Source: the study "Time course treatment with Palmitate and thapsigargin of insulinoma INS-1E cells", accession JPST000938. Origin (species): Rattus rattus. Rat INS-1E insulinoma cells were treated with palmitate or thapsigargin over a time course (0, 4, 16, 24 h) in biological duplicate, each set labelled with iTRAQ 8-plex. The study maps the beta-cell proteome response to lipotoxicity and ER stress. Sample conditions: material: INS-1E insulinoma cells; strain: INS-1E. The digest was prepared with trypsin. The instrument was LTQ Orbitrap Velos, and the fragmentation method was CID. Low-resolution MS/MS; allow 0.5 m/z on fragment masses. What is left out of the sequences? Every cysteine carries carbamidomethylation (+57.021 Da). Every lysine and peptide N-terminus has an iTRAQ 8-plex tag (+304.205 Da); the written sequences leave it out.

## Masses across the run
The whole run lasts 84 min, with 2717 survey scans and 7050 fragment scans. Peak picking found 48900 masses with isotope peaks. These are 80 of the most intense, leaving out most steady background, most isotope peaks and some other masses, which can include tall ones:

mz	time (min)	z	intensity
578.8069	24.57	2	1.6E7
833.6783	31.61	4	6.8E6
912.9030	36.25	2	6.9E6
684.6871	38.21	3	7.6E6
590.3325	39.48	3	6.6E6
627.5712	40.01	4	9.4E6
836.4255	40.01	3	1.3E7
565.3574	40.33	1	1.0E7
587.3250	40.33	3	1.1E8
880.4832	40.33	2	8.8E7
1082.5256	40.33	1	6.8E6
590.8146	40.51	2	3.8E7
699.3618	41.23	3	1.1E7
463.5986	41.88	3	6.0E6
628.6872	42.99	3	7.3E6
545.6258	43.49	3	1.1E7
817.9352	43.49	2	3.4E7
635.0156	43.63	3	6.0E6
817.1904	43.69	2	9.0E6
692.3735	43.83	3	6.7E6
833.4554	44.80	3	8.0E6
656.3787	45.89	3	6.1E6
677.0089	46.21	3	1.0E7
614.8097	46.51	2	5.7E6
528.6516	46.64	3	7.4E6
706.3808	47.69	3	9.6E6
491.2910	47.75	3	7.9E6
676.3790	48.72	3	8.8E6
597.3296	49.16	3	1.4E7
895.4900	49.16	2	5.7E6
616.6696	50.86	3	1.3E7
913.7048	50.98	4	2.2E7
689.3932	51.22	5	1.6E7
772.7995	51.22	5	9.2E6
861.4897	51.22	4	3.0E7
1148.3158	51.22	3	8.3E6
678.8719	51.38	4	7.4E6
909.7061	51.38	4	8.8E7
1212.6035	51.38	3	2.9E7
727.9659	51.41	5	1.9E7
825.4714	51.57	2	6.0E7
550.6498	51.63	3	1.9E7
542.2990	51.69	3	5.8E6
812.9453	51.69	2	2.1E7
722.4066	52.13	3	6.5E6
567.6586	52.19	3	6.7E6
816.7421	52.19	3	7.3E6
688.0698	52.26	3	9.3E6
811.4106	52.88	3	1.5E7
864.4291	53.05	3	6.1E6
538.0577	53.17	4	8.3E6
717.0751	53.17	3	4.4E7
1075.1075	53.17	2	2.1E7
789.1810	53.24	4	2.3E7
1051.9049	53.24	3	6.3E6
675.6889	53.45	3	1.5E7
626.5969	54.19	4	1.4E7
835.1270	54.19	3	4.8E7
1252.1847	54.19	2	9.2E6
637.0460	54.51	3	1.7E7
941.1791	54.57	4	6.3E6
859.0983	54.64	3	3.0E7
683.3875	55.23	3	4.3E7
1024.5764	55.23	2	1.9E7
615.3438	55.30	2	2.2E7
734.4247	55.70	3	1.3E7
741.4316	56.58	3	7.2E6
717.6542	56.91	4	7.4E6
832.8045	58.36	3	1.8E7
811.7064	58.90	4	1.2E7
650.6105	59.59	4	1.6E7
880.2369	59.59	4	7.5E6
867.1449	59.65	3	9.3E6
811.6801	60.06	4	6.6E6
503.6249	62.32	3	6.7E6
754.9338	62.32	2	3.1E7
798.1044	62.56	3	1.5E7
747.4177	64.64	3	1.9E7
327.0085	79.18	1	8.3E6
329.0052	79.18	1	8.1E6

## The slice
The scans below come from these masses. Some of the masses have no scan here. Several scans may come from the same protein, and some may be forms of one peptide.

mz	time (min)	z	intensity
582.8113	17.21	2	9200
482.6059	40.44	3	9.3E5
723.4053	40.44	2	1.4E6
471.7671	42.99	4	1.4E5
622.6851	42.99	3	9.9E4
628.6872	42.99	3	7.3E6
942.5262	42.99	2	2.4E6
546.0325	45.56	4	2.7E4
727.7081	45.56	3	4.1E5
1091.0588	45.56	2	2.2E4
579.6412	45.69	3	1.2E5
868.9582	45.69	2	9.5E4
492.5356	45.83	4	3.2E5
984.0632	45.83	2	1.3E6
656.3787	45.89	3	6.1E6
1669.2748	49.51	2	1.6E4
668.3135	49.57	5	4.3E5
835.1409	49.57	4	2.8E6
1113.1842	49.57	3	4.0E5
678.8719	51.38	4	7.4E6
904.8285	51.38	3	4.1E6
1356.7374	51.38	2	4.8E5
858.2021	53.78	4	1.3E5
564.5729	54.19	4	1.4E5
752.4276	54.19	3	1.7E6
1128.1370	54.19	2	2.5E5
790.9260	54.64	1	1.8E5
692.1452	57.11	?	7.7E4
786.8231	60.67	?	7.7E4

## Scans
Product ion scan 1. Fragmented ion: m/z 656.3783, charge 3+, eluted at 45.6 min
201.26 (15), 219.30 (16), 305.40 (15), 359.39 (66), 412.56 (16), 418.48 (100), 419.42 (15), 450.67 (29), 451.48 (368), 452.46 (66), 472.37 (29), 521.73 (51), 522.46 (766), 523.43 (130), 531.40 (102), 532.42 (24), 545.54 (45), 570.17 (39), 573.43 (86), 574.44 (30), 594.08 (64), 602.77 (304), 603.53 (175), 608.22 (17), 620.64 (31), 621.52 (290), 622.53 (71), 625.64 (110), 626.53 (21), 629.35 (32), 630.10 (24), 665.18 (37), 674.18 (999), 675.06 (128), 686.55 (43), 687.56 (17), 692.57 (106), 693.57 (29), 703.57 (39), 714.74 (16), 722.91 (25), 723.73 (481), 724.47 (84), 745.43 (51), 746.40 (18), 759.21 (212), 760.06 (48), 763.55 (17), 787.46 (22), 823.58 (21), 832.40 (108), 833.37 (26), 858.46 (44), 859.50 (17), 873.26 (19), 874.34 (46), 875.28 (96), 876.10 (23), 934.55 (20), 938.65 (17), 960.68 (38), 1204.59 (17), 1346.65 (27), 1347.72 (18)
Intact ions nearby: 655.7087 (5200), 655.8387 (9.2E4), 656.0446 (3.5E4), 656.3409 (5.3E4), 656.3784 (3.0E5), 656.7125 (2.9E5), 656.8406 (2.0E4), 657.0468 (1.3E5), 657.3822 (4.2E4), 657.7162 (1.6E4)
Peak assignments: 674.18 [b10++] | 522.46 [y2] | 723.73 [b11++] | 451.48 [y1] | 602.77 [b8++] | 621.52 [y3] | 759.21 [b12++] | 523.43 [y2 M+1] | 832.40 [b5] | 692.57 [y4] | 531.40 [b2] | 418.48 [b1] | 622.53 [y3 M+1] | 452.46 [y1 M+1] | 594.08 [b8-H2O++] | 545.54 [b7++] | 703.57 [b4] | 960.68 [b6] | 665.18 [b10-H2O++] | 693.57 [y4 M+1] | 1346.65 [b10] | 833.37 [b5 M+1] | 532.42 [b2 M+1] | 1347.72 [b10 M+1] | 419.42 [b1 M+1]
Possible peptides:
- LLATEQEDAAVAK, probability 0.99
Protein: Ribosome-binding protein 1 (Rrbp1, F1M853, Rattus norvegicus)

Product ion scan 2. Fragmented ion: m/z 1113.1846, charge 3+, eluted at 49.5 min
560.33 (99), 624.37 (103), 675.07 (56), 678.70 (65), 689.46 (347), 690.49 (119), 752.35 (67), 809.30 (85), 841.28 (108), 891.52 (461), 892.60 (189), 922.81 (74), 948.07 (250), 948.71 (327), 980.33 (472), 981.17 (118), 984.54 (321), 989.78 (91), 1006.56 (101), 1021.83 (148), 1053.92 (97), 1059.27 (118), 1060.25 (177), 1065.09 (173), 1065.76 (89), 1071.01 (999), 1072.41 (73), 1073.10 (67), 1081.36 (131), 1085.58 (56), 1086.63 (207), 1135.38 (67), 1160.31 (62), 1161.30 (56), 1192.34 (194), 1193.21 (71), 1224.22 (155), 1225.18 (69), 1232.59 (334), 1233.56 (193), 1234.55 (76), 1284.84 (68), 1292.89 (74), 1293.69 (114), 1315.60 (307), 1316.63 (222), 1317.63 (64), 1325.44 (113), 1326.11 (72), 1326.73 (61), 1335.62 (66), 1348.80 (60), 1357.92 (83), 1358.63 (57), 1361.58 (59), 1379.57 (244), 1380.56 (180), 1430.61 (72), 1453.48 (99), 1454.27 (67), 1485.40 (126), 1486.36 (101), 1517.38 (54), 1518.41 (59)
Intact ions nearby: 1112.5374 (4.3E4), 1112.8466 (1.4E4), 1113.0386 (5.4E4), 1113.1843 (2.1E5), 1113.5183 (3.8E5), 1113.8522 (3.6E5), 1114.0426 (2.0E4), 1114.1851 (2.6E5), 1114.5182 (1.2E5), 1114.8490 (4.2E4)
Peak assignments: 980.33 [b14++] | 891.52 [y7] | 689.46 [y5] | 1232.59 [y10] | 1379.57 [y11] | 1233.56 [y10 M+1] | 892.60 [y7 M+1] | 1380.56 [y11 M+1] | 1224.22 [b18++] | 690.49 [y5 M+1] | 1325.44 [b20++] | 841.28 [b12++] | 624.37 [b3] | 1006.56 [y8] | 1053.92 [b15++] | 1357.92 [y22++] | 922.81 [b13++] | 1135.38 [y9] | 1348.80 [b9] | 1361.58 [y11-H2O] | 675.07 [b9++]
Possible peptides:
- GM[Oxidation]DIERVNIAFNYDM[Oxidation]PEDSDTYLHR, probability 0.90
Protein: Spliceosome RNA helicase Ddx39b (Ddx39b, Q63413, Rattus norvegicus)

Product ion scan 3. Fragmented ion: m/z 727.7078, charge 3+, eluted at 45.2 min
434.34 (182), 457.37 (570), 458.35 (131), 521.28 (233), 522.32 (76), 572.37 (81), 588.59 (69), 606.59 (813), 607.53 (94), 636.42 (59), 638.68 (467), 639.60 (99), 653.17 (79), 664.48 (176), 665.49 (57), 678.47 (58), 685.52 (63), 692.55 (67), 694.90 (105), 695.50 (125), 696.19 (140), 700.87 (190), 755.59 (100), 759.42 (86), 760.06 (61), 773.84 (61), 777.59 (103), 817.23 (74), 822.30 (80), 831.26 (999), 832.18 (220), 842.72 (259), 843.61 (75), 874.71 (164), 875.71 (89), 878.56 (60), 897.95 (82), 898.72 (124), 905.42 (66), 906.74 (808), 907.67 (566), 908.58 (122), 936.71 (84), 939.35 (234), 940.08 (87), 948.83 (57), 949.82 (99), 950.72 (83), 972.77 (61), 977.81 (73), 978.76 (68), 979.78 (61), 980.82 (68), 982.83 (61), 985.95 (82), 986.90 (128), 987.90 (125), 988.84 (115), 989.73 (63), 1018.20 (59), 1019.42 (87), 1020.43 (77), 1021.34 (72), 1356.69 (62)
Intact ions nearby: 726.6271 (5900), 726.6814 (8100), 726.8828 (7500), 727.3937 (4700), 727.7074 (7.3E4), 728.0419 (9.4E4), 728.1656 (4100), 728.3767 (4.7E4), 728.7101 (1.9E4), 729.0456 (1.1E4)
Peak assignments: 831.26 [b11++] | 906.74 [b5] | 907.67 [b5 M+1] | 638.68 [y11++] | 521.28 [y5] | 434.34 [b1] | 664.48 [b3] | 874.71 [y15++] | 777.59 [b4] | 940.08 [b13++] | 759.42 [y13++] | 653.17 [b8++] | 522.32 [y5 M+1] | 588.59 [b7++] | 878.56 [a5] | 636.42 [y6] | 665.49 [b3 M+1]
Possible peptides:
- ETELELREQLDM[Oxidation]AGAR, probability 0.99
Protein: Dynactin subunit 1 (Dctn1, P28023, Rattus norvegicus)

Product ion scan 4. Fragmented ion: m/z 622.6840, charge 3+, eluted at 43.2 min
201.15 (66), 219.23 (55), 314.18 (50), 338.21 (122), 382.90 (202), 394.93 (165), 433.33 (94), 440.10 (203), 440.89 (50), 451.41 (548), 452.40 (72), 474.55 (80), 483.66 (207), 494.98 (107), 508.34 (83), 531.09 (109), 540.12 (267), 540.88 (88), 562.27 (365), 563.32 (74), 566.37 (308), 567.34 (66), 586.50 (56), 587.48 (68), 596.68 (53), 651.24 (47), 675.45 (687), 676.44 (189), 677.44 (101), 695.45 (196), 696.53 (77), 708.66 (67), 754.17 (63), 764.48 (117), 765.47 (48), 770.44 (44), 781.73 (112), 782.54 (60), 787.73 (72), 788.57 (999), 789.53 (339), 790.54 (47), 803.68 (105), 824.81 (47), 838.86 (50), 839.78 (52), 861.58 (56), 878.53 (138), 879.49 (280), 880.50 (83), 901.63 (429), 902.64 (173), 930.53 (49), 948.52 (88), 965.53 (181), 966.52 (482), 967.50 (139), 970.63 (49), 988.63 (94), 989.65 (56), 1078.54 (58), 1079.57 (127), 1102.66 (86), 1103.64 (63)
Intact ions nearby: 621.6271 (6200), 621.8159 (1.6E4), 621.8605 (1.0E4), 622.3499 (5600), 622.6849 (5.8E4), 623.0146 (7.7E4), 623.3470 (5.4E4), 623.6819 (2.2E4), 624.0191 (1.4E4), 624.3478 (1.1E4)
Peak assignments: 788.57 [b4] | 675.45 [b3] | 451.41 [y1] | 901.63 [b5] | 562.27 [b2] | 789.53 [b4 M+1] | 566.37 [y2] | 540.12 [y7++] | 483.66 [y6++] | 440.10 [y5++] | 382.90 [y4++] | 695.45 [y3] | 676.44 [b3 M+1] | 965.53 [y6] | 902.64 [b5 M+1] | 394.93 [b4++] | 878.53 [y5] | 338.21 [b3++] | 764.48 [y4] | 494.98 [b6++] | 988.63 [b6] | 433.33 [b1] | 948.52 [y6-NH3] | 1102.66 [b7] | 474.55 [y6-H2O++] | 696.53 [y3 M+1] | 563.32 [b2 M+1] | 452.40 [y1 M+1] | 587.48 [y8-H2O++] | 567.34 [y2 M+1] | 1103.64 [b7 M+1] | 1078.54 [y7] | 989.65 [b6 M+1] | 586.50 [b8++] | 596.68 [y8++] | 970.63 [b6-H2O] | 765.47 [y4 M+1] | 770.44 [b4-H2O]
Possible peptides:
- QELILSNS[Dehydrated]EDK, probability 0.85
Protein: Coatomer subunit alpha (Copa, G3V6T1, Rattus norvegicus)

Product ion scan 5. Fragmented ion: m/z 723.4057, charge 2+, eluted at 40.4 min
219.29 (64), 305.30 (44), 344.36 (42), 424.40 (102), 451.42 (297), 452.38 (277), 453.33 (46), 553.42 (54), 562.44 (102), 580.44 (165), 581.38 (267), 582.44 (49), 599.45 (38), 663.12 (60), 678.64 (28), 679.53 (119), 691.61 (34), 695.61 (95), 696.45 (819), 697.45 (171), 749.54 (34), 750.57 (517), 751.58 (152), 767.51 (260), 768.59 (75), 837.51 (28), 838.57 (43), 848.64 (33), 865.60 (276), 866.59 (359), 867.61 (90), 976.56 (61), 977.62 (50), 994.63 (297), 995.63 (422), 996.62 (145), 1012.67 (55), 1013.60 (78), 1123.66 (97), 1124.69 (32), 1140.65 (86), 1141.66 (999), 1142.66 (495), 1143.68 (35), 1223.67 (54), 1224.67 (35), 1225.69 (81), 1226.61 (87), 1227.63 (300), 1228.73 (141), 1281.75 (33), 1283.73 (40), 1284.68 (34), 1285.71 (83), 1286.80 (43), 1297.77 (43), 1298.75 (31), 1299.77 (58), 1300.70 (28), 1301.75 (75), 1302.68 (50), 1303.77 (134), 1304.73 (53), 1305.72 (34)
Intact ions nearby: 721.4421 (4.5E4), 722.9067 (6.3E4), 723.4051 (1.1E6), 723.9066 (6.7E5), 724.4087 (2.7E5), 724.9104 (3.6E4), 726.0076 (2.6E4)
Peak assignments: 696.45 [b3] | 750.57 [y4] | 995.63 [b6] | 866.59 [b5] | 451.42 [y1] | 994.63 [y6] | 452.38 [b1] | 865.60 [y5] | 581.38 [b2] | 767.51 [b4] | 697.45 [b3 M+1] | 580.44 [y2] | 751.58 [y4 M+1] | 996.62 [b6 M+1] | 679.53 [y3] | 562.44 [y2-H2O] | 424.40 [a1] | 867.61 [b5 M+1] | 768.59 [b4 M+1] | 976.56 [y6-H2O] | 553.42 [a2] | 582.44 [b2 M+1] | 453.33 [b1 M+1] | 838.57 [a5] | 749.54 [b4-H2O]
Possible peptides:
- FEDAVEK, probability 0.99
Protein: Coatomer subunit alpha (Copa, G3V6T1, Rattus norvegicus)

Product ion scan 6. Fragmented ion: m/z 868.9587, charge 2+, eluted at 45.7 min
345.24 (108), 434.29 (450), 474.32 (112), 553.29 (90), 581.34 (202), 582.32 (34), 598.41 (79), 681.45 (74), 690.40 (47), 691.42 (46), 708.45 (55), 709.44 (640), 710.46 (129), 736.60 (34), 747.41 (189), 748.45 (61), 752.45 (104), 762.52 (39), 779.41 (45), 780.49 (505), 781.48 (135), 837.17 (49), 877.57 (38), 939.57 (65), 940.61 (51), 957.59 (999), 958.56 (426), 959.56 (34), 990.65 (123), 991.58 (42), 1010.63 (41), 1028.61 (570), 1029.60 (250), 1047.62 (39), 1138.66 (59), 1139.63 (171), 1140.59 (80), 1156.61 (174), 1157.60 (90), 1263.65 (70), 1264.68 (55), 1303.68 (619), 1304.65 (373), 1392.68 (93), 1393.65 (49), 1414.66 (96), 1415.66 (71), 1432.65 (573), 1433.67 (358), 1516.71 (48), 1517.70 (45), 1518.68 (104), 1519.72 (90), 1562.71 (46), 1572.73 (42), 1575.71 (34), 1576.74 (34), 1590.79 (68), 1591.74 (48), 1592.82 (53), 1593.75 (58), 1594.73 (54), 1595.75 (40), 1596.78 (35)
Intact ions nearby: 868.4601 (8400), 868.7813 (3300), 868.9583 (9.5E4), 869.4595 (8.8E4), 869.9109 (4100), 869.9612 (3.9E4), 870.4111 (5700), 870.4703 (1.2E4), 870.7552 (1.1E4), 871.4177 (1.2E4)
Peak assignments: 957.59 [y9] | 709.44 [b3] | 1303.68 [y12] | 1028.61 [y10] | 780.49 [b4] | 434.29 [b1] | 958.56 [y9 M+1] | 1304.65 [y12 M+1] | 581.34 [b2] | 747.41 [y7] | 1156.61 [y11] | 1139.63 [y11-NH3] | 781.48 [b4 M+1] | 710.46 [b3 M+1] | 990.65 [b6] | 474.32 [y4] | 345.24 [y3] | 752.45 [a4] | 1392.68 [b10] | 1157.60 [y11 M+1] | 553.29 [a2] | 1140.59 [y11-NH3 M+1] | 681.45 [a3] | 1263.65 [b9] | 939.57 [y9-H2O] | 748.45 [y7 M+1] | 1138.66 [y11-H2O] | 1264.68 [b9 M+1] | 1393.65 [b10 M+1] | 690.40 [y6] | 1562.71 [b12] | 991.58 [b6 M+1] | 1010.63 [y10-H2O] | 1047.62 [b7] | 762.52 [b4-H2O] | 877.57 [b5] | 582.32 [b2 M+1]
Possible peptides:
- EFQAPIGSEEGLR, probability 0.99
Protein: Exonuclease 3'-5' domain-containing protein 2 (Exd2, B2GUW4, Rattus norvegicus)

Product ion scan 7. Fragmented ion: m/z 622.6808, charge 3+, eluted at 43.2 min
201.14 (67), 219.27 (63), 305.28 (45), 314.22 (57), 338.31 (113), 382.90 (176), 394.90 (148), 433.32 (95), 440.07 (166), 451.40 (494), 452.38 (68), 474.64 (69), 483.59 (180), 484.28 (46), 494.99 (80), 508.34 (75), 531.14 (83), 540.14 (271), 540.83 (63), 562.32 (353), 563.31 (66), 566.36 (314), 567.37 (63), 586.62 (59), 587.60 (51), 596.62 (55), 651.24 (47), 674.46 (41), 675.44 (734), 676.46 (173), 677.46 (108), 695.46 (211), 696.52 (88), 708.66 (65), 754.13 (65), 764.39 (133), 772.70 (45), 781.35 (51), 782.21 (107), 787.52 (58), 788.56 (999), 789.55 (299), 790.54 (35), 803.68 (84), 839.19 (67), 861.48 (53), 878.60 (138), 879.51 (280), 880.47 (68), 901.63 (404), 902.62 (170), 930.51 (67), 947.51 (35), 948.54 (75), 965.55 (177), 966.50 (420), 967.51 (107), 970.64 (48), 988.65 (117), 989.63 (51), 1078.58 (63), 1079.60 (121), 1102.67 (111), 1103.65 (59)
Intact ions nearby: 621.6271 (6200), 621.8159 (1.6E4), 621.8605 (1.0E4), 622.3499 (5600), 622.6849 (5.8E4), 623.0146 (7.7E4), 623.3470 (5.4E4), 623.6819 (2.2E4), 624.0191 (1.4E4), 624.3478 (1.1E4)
The same precursor as scan 4 and at about the same time. Shared peaks include that scan's y4++, y5, y5++, y6, y6++, y7, y7++ and y8++.
Peak assignments: 788.56 [b4] | 675.44 [b3] | 451.40 [y1] | 901.63 [b5] | 562.32 [b2] | 566.36 [y2] | 789.55 [b4 M+1] | 540.14 [y7++] | 695.46 [y3] | 483.59 [y6++] | 965.55 [y6] | 382.90 [y4++] | 676.46 [b3 M+1] | 902.62 [b5 M+1] | 440.07 [y5++] | 394.90 [b4++] | 878.60 [y5] | 764.39 [y4] | 988.65 [b6] | 338.31 [b3++] | 1102.67 [b7] | 433.32 [b1] | 696.52 [y3 M+1] | 494.99 [b6++] | 948.54 [y6-NH3] | 452.38 [y1 M+1] | 563.31 [b2 M+1] | 567.37 [y2 M+1] | 1078.58 [y7] | 586.62 [b8++] | 1103.65 [b7 M+1] | 596.62 [y8++] | 861.48 [y5-NH3] | 989.63 [b6 M+1] | 970.64 [b6-H2O] | 947.51 [y6-H2O]
Possible peptides:
- QELILSNS[Dehydrated]EDK, probability 0.90
Protein: Coatomer subunit alpha (Copa, G3V6T1, Rattus norvegicus)

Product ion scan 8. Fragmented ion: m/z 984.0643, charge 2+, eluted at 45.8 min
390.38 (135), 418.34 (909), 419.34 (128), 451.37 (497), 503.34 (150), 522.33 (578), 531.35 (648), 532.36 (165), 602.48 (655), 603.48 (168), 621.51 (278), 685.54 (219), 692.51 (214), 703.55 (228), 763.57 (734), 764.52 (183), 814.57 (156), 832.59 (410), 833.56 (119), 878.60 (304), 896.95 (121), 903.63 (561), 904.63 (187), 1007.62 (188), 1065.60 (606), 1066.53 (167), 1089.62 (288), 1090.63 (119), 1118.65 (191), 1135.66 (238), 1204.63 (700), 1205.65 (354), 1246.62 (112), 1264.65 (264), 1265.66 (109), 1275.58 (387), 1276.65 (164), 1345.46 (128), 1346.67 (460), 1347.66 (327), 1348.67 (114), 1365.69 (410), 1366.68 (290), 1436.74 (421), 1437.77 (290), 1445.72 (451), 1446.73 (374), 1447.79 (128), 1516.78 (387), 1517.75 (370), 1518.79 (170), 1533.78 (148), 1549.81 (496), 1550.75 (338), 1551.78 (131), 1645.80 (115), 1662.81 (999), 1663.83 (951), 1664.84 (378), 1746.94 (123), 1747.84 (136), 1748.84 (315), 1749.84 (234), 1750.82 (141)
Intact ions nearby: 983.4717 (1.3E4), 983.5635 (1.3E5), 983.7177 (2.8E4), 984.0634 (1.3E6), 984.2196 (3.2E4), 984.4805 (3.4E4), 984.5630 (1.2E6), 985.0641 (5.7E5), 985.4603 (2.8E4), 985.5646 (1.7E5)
The same neutral mass as scan 1, at another charge and at about the same time. The peaks in common include that scan's b2, b4, b5, b10, y1, y2, y3 and y4.
Peak assignments: 418.34 [b1] | 763.57 [y5] | 1204.63 [b8] | 602.48 [b3] | 531.35 [b2] | 522.33 [y2] | 451.37 [y1] | 1549.81 [y12] | 1346.67 [b10] | 1445.72 [b11] | 1436.74 [y11] | 832.59 [b5] | 1365.69 [y10] | 1275.58 [b9] | 1516.78 [b12] | 1446.73 [b11 M+1] | 1517.75 [b12 M+1] | 1205.65 [b8 M+1] | 1550.75 [y12 M+1] | 1347.66 [b10 M+1] | 878.60 [y6] | 1366.68 [y10 M+1] | 1437.77 [y11 M+1] | 1089.62 [b7] | 621.51 [y3] | 1264.65 [y9] | 1135.66 [y8] | 703.55 [b4] | 685.54 [b4-H2O] | 692.51 [y4] | 1118.65 [y8-NH3] | 1007.62 [y7] | 764.52 [y5 M+1] | 603.48 [b3 M+1] | 532.36 [b2 M+1] | 1276.65 [b9 M+1] | 814.57 [b5-H2O] | 503.34 [a2] | 390.38 [a1] | 419.34 [b1 M+1] | 833.56 [b5 M+1] | 1090.63 [b7 M+1] | 1246.62 [y9-H2O] | 1265.66 [y9 M+1]
Possible peptides:
- LLATEQEDAAVAK, probability 0.99
Protein: Ribosome-binding protein 1 (Rrbp1, F1M853, Rattus norvegicus)

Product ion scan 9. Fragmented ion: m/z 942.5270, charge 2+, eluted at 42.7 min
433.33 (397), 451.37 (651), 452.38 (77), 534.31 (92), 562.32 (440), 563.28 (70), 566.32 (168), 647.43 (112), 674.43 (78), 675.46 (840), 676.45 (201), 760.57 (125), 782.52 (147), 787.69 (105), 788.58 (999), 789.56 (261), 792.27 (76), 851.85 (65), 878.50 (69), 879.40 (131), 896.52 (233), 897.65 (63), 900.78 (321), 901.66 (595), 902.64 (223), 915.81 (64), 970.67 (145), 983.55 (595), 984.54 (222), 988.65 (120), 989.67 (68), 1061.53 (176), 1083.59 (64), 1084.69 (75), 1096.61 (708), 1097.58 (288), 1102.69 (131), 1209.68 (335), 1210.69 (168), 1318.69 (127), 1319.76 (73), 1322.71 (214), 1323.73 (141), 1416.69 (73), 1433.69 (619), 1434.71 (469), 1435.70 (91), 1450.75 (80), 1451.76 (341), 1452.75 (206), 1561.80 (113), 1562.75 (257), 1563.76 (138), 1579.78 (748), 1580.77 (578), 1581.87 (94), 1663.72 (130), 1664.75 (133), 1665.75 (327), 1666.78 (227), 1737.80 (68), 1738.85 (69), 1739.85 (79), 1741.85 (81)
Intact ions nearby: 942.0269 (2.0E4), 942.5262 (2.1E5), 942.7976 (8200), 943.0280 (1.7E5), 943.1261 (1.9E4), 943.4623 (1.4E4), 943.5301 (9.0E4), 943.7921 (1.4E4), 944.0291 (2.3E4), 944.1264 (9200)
Against scan 4, the neutral mass is about 18.01 Da heavier. The peaks in common include scan 4's b2, b3, b4, b5, b6, b7, y1 and y2. Shifted by that mass: scan 4's y4 to 782.52, y5 to 896.52, y6 to 983.55, y7 to 1096.61.
Peak assignments: 788.58 [b4] | 675.46 [b3] | 1096.61 [y7] | 451.37 [y1] | 1433.69 [b10] | 901.66 [b5] | 983.55 [y6] | 1434.71 [b10 M+1] | 562.32 [b2] | 433.33 [b1] | 1451.76 [y10] | 1209.68 [y8] | 1097.58 [y7 M+1] | 789.56 [b4 M+1] | 896.52 [y5] | 902.64 [b5 M+1] | 984.54 [y6 M+1] | 1322.71 [y9] | 1452.75 [y10 M+1] | 676.45 [b3 M+1] | 566.32 [y2] | 1210.69 [y8 M+1] | 782.52 [y4] | 970.67 [b6-H2O] | 1323.73 [y9 M+1] | 879.40 [y5-NH3] | 1102.69 [b7] | 1318.69 [b9] | 760.57 [a4] | 988.65 [b6] | 647.43 [a3] | 534.31 [a2] | 452.38 [y1 M+1] | 1084.69 [b7-H2O] | 1416.69 [b10-NH3] | 1319.76 [b9 M+1] | 563.28 [b2 M+1] | 878.50 [y5-H2O] | 989.67 [b6 M+1] | 897.65 [y5 M+1]
Possible peptides:
- QELILSNSEDK, probability 0.99
Protein: Coatomer subunit alpha (Copa, G3V6T1, Rattus norvegicus)

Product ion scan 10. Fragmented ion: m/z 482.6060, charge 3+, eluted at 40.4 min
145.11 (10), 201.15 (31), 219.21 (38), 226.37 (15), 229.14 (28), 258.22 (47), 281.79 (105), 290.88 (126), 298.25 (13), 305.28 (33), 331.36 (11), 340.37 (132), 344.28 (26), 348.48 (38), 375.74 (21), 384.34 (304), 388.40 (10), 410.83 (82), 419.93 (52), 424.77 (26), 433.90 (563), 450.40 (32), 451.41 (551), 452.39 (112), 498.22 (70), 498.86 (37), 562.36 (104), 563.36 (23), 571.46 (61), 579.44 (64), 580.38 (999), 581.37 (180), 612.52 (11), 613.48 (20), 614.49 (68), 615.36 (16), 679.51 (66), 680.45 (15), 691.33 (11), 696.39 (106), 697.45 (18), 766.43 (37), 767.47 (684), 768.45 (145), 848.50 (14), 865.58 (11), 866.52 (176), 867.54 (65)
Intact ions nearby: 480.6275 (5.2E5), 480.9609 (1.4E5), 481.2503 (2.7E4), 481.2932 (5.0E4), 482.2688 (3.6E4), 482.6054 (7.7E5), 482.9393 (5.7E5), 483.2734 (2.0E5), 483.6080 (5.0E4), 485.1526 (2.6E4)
The same neutral mass as scan 5, in a different charge state and at about the same time. Shared peaks include that scan's b3, b4, b5, y1, y2, y3 and y5.
Peak assignments: 580.38 [y2] | 767.47 [b4] | 451.41 [y1] | 384.34 [b4++] | 866.52 [b5] | 768.45 [b4 M+1] | 340.37 [y3++] | 290.88 [y2++] | 696.39 [b3] | 562.36 [y2-H2O] | 679.51 [y3] | 867.54 [b5 M+1] | 697.45 [b3 M+1] | 680.45 [y3 M+1] | 865.58 [y5]
Possible peptides:
- FEDAVEK, probability 0.99
Protein: Coatomer subunit alpha (Copa, G3V6T1, Rattus norvegicus)

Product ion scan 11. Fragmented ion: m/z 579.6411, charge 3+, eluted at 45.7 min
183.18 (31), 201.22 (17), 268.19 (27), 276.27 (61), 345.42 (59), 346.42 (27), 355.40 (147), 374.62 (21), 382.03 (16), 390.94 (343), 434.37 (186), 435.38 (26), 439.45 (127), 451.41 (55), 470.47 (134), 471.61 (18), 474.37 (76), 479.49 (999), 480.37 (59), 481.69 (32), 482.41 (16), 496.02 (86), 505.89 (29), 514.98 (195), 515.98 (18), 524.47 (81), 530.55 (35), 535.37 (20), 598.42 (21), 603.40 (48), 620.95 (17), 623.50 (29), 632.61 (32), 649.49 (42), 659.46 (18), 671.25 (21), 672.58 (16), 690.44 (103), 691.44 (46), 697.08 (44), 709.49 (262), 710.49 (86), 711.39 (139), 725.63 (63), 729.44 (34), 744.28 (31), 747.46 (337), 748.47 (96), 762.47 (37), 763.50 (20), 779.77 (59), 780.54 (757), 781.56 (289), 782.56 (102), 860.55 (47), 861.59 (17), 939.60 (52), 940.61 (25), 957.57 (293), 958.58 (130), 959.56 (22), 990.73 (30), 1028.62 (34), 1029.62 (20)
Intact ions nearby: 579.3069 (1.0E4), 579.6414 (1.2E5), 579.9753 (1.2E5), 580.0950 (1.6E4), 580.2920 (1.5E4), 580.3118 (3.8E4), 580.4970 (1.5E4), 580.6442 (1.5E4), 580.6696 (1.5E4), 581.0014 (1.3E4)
The same neutral mass as scan 6, in a different charge state and at about the same time. The peaks in common include that scan's b4, b6, y3, y4, y6, y7, y9 and y10.
Peak assignments: 479.49 [y9++] | 780.54 [b4] | 390.94 [b4++] | 747.46 [y7] | 957.57 [y9] | 781.56 [b4 M+1] | 709.49 [b3] | 514.98 [y10++] | 434.37 [b1] | 355.40 [b3++] | 470.47 [y9-H2O++] | 958.58 [y9 M+1] | 439.45 [b5++] | 690.44 [y6] | 748.47 [y7 M+1] | 710.49 [b3 M+1] | 496.02 [b6++] | 524.47 [b7++] | 474.37 [y4] | 725.63 [b11++] | 345.42 [y3] | 939.60 [y9-H2O] | 603.40 [y5] | 697.08 [b10++] | 762.47 [b4-H2O] | 1028.62 [y10] | 729.44 [y7-H2O] | 632.61 [b9++] | 990.73 [b6] | 623.50 [b9-H2O++] | 505.89 [y10-H2O++] | 435.38 [b1 M+1]
Possible peptides:
- EFQAPIGSEEGLR, probability 0.99
Protein: Exonuclease 3'-5' domain-containing protein 2 (Exd2, B2GUW4, Rattus norvegicus)

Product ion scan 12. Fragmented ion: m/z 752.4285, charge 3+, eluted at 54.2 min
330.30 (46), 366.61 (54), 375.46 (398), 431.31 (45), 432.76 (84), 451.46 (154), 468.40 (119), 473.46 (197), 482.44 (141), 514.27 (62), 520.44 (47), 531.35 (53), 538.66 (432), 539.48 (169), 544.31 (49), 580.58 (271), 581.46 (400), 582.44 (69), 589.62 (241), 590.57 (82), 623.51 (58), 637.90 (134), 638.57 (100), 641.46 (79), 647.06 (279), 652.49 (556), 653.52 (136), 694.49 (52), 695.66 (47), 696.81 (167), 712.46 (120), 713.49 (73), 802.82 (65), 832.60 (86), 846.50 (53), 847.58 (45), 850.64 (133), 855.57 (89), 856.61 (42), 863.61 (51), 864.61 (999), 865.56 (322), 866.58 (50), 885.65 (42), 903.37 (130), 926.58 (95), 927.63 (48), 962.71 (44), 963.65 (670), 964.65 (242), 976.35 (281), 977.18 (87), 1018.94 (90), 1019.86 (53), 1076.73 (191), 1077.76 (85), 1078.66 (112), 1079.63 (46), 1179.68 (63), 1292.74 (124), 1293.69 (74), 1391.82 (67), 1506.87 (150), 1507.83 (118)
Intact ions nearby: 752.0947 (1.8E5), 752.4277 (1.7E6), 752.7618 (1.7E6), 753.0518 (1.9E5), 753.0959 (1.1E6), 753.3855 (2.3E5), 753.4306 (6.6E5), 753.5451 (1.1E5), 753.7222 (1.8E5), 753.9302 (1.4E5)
Peak assignments: 864.61 [y5] | 963.65 [y6 or b6] | 652.49 [y3 or b3] | 538.66 [b7++ or y2] | 581.46 [b2] | 375.46 [y4++ or b4++] | 865.56 [y5 M+1] | 647.06 [y9++ or b9++] | 580.58 [b8-H2O++] | 589.62 [b8++] | 1076.73 [b7] | 696.81 [b10++] | 451.46 [y1] | 1506.87 [y11 or b11] | 482.44 [y6++ or b6++] | 637.90 [y9-H2O++ or b9-H2O++] | 850.64 [b5] | 903.37 [b14++] | 1292.74 [y9 or b9] | 468.40 [b1] | 1078.66 [y7] | 832.60 [b5-H2O] | 1077.76 [b7 M+1] | 432.76 [y5++] | 582.44 [b2 M+1] | 1391.82 [b10] | 1179.68 [y8] | 846.50 [y5-H2O] | 694.49 [y10-H2O++] | 520.44 [y2-H2O] | 1079.63 [y7 M+1] | 885.65 [y14-H2O++]
Possible peptides:
- YIAPTILTDVDPNSK, probability 0.99
Protein: Aldehyde dehydrogenase family 3 member A2 (Aldh3a2, P30839, Rattus norvegicus)

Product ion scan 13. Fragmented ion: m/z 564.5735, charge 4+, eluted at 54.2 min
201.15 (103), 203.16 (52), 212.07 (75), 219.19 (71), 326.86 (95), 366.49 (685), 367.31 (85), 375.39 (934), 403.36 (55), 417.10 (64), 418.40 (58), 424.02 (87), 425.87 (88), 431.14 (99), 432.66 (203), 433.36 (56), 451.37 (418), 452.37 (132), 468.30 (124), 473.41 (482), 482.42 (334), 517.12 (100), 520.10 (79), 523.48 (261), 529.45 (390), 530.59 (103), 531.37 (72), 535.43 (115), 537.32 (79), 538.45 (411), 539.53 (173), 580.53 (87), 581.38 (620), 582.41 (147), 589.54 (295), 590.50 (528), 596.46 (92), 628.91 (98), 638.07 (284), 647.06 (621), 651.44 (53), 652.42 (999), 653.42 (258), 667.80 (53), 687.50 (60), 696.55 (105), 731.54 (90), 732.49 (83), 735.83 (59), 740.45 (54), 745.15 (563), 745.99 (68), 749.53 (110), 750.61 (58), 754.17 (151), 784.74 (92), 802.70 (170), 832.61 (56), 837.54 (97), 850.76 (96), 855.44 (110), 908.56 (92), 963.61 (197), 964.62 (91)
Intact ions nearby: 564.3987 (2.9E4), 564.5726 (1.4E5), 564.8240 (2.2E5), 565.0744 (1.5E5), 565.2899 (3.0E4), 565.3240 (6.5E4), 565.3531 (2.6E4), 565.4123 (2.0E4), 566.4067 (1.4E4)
The same neutral mass as scan 12, in a different charge state and at about the same time. The peaks in common include scan 12's b1, b2, b8++, b10++ and y1.
Peak assignments: 652.42 [y3 or b3] | 375.39 [y4++ or b4++] | 647.06 [y9++ or b9++] | 581.38 [b2] | 745.15 [b11-H2O++ or y11-H2O++] | 590.50 [y8++] | 451.37 [y1] | 538.45 [y2] | 482.42 [y6++ or b6++] | 589.54 [b8++] | 638.07 [b9-H2O++ or y9-H2O++] | 963.61 [y6 or b6] | 539.53 [y2 M+1] | 802.70 [y12++ or b12++] | 754.17 [y11++ or b11++] | 582.41 [b2 M+1] | 452.37 [y1 M+1] | 468.30 [b1] | 749.53 [b4 or y4] | 696.55 [b10++] | 326.86 [y3++ or b3++] | 731.54 [b4-H2O or y4-H2O] | 580.53 [b8-H2O++] | 687.50 [b10-H2O++] | 433.36 [y1-H2O] | 832.61 [b5-H2O]
Possible peptides:
- YIAPTILTDVDPNSK, probability 0.99
Protein: Aldehyde dehydrogenase family 3 member A2 (Aldh3a2, P30839, Rattus norvegicus)

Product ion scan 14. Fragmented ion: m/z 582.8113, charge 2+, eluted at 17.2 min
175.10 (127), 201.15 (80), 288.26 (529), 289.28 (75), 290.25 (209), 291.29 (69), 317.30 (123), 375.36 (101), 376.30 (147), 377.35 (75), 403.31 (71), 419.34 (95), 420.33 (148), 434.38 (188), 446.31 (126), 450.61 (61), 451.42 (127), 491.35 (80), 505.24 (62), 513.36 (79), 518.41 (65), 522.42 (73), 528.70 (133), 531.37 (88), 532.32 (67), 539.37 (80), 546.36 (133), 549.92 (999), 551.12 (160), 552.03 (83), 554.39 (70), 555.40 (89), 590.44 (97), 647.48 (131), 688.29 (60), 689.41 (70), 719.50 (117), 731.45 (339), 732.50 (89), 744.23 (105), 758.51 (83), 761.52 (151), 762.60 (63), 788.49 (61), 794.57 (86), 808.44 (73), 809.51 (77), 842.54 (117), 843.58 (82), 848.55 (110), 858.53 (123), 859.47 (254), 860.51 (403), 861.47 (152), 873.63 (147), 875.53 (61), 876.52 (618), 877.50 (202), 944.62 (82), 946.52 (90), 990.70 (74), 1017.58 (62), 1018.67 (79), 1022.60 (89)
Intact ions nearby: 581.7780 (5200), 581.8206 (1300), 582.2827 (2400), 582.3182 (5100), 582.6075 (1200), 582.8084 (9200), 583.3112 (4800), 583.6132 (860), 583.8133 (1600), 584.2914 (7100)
Peak assignments: 288.26 [y5++] | 731.45 [y7] | 434.38 [b1] | 175.10 [y1] | 446.31 [y4] | 317.30 [y3] | 719.50 [b4] | 848.55 [b5] | 590.44 [b3] | 732.50 [y7 M+1] | 491.35 [b2] | 990.70 [b7]
Possible peptides:
- EGVEEAAR, probability 0.99
Protein: Mitochondrial import inner membrane translocase subunit TIM44 (Timm44, O35094, Rattus norvegicus)

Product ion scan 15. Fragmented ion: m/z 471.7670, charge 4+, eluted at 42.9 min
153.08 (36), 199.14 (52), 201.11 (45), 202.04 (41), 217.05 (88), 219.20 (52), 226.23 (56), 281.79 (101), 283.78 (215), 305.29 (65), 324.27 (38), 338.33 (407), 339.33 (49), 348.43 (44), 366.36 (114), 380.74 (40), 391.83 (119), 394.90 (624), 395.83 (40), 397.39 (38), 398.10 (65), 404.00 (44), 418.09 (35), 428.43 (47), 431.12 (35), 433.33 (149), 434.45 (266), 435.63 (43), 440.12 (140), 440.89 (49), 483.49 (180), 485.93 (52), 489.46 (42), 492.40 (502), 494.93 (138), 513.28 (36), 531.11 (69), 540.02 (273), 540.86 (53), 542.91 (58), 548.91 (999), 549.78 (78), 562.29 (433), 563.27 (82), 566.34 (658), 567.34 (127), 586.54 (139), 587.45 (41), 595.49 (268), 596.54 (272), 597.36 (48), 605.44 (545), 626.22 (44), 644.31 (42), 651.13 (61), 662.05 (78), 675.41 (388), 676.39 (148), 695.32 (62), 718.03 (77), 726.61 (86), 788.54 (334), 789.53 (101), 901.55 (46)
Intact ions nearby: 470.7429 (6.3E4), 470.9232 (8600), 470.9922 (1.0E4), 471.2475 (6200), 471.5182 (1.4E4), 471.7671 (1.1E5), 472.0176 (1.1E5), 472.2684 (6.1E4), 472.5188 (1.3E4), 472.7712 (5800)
Same neutral mass as scan 9, at another charge and at about the same time. Shared peaks include scan 9's b1, b2, b3, b4, b5 and y2.
Peak assignments: 548.91 [y7++] | 566.34 [y2] | 394.90 [b4++] | 605.44 [y8++] | 492.40 [y6++] | 562.29 [b2] | 338.33 [b3++] | 675.41 [b3] | 788.54 [b4] | 540.02 [y7-H2O++] | 596.54 [y8-H2O++] | 595.49 [b8++] | 283.78 [y2++] | 483.49 [y6-H2O++] | 433.33 [b1] | 676.39 [b3 M+1] | 586.54 [b8-H2O++] | 494.93 [b6++] | 567.34 [y2 M+1] | 391.83 [y4++] | 281.79 [b2++] | 789.53 [b4 M+1] | 726.61 [y10++] | 563.27 [b2 M+1] | 662.05 [y9++] | 695.32 [y3] | 901.55 [b5]
Possible peptides:
- QELILSNSEDK, probability 0.99
Protein: Coatomer subunit alpha (Copa, G3V6T1, Rattus norvegicus)

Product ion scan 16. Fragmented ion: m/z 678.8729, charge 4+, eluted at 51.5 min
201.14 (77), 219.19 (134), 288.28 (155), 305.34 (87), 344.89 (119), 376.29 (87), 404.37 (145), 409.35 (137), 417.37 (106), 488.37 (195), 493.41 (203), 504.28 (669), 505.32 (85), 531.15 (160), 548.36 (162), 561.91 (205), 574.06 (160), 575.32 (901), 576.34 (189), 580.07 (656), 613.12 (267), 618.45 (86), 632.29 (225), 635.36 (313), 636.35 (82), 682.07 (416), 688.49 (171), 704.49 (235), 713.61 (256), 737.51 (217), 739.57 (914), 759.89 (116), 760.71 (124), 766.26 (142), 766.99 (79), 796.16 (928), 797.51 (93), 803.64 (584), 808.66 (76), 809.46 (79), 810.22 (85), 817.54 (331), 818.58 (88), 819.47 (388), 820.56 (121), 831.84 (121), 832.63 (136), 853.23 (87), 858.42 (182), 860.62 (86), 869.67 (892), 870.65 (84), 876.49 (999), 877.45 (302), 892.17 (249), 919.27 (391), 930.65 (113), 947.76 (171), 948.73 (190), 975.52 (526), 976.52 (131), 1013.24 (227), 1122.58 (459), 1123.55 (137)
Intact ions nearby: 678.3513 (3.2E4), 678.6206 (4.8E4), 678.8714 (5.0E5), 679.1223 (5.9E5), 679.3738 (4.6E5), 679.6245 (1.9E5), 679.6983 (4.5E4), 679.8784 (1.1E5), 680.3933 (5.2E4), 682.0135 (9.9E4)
Peak assignments: 876.49 [y8] | 796.16 [b9++] | 739.57 [b8++] | 575.32 [y5 or b3] | 869.67 [b10++] | 504.28 [y4] | 975.52 [y9] | 1122.58 [y10] | 682.07 [b7++] | 919.27 [b11++] | 819.47 [y7] | 817.54 [b5] | 877.45 [y8 M+1] | 892.17 [y13++] | 704.49 [y6] | 1013.24 [y15++] | 561.91 [y10++] | 488.37 [y9++] | 948.73 [y14++] | 858.42 [y8-H2O] | 688.49 [b4] | 947.76 [b12++] | 288.28 [y2] | 404.37 [b1] | 1123.55 [y10 M+1] | 976.52 [y9 M+1] | 820.56 [y7 M+1] | 930.65 [b6] | 417.37 [y3] | 818.58 [b5 M+1] | 376.29 [a1] | 618.45 [y11++] | 860.62 [b10-H2O++] | 505.32 [y4 M+1]
Possible peptides:
- VGNIEIKDLM[Oxidation]VGDEASELR, probability 0.99
Protein: Actin-related protein 2 (Actr2, Q5M7U6, Rattus norvegicus)

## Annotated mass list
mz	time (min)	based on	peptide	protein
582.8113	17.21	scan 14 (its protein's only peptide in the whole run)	EGVEEAAR	Timm44 (rests on one peptide)
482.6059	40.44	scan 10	FEDAVEK	Copa
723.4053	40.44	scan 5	FEDAVEK	Copa
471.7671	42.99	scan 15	QELILSNSEDK	Copa
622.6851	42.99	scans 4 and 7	QELILSNS[Dehydrated]EDK	Copa
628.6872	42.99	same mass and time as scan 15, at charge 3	QELILSNSEDK	Copa
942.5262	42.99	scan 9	QELILSNSEDK	Copa
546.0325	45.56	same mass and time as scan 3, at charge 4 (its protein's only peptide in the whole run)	ETELELREQLDM[Oxidation]AGAR	Dctn1 (rests on one peptide)
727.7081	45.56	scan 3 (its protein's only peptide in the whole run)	ETELELREQLDM[Oxidation]AGAR	Dctn1 (rests on one peptide)
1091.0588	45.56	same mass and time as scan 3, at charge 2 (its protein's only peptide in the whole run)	ETELELREQLDM[Oxidation]AGAR	Dctn1 (rests on one peptide)
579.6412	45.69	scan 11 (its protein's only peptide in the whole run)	EFQAPIGSEEGLR	Exd2 (rests on one peptide)
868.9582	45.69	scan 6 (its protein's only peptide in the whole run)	EFQAPIGSEEGLR	Exd2 (rests on one peptide)
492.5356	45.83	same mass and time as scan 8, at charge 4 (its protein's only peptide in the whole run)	LLATEQEDAAVAK	Rrbp1 (rests on one peptide)
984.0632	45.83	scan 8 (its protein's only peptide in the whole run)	LLATEQEDAAVAK	Rrbp1 (rests on one peptide)
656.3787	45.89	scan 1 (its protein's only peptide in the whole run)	LLATEQEDAAVAK	Rrbp1 (rests on one peptide)
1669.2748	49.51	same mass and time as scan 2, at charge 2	GM[Oxidation]DIERVNIAFNYDM[Oxidation]PEDSDTYLHR	Ddx39b
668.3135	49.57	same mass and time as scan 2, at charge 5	GM[Oxidation]DIERVNIAFNYDM[Oxidation]PEDSDTYLHR	Ddx39b
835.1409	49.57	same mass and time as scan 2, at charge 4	GM[Oxidation]DIERVNIAFNYDM[Oxidation]PEDSDTYLHR	Ddx39b
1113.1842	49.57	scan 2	GM[Oxidation]DIERVNIAFNYDM[Oxidation]PEDSDTYLHR	Ddx39b
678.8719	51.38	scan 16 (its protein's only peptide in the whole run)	VGNIEIKDLM[Oxidation]VGDEASELR	Actr2 (rests on one peptide)
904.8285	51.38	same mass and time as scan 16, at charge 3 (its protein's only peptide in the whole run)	VGNIEIKDLM[Oxidation]VGDEASELR	Actr2 (rests on one peptide)
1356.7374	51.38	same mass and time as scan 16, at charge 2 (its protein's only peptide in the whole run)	VGNIEIKDLM[Oxidation]VGDEASELR	Actr2 (rests on one peptide)
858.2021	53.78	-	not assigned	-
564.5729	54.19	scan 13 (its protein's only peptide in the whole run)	YIAPTILTDVDPNSK	Aldh3a2 (rests on one peptide)
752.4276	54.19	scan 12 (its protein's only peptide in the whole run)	YIAPTILTDVDPNSK	Aldh3a2 (rests on one peptide)
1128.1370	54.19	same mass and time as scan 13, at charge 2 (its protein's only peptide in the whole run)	YIAPTILTDVDPNSK	Aldh3a2 (rests on one peptide)
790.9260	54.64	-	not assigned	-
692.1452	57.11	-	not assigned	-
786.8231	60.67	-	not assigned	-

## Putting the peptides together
- Scans 4, 5, 7, 9, 10 and 15: 2 peptides of Coatomer subunit alpha (Copa, G3V6T1, Rattus norvegicus). These scans cover residues 264-274 and 1025-1031 of its 1227 residues.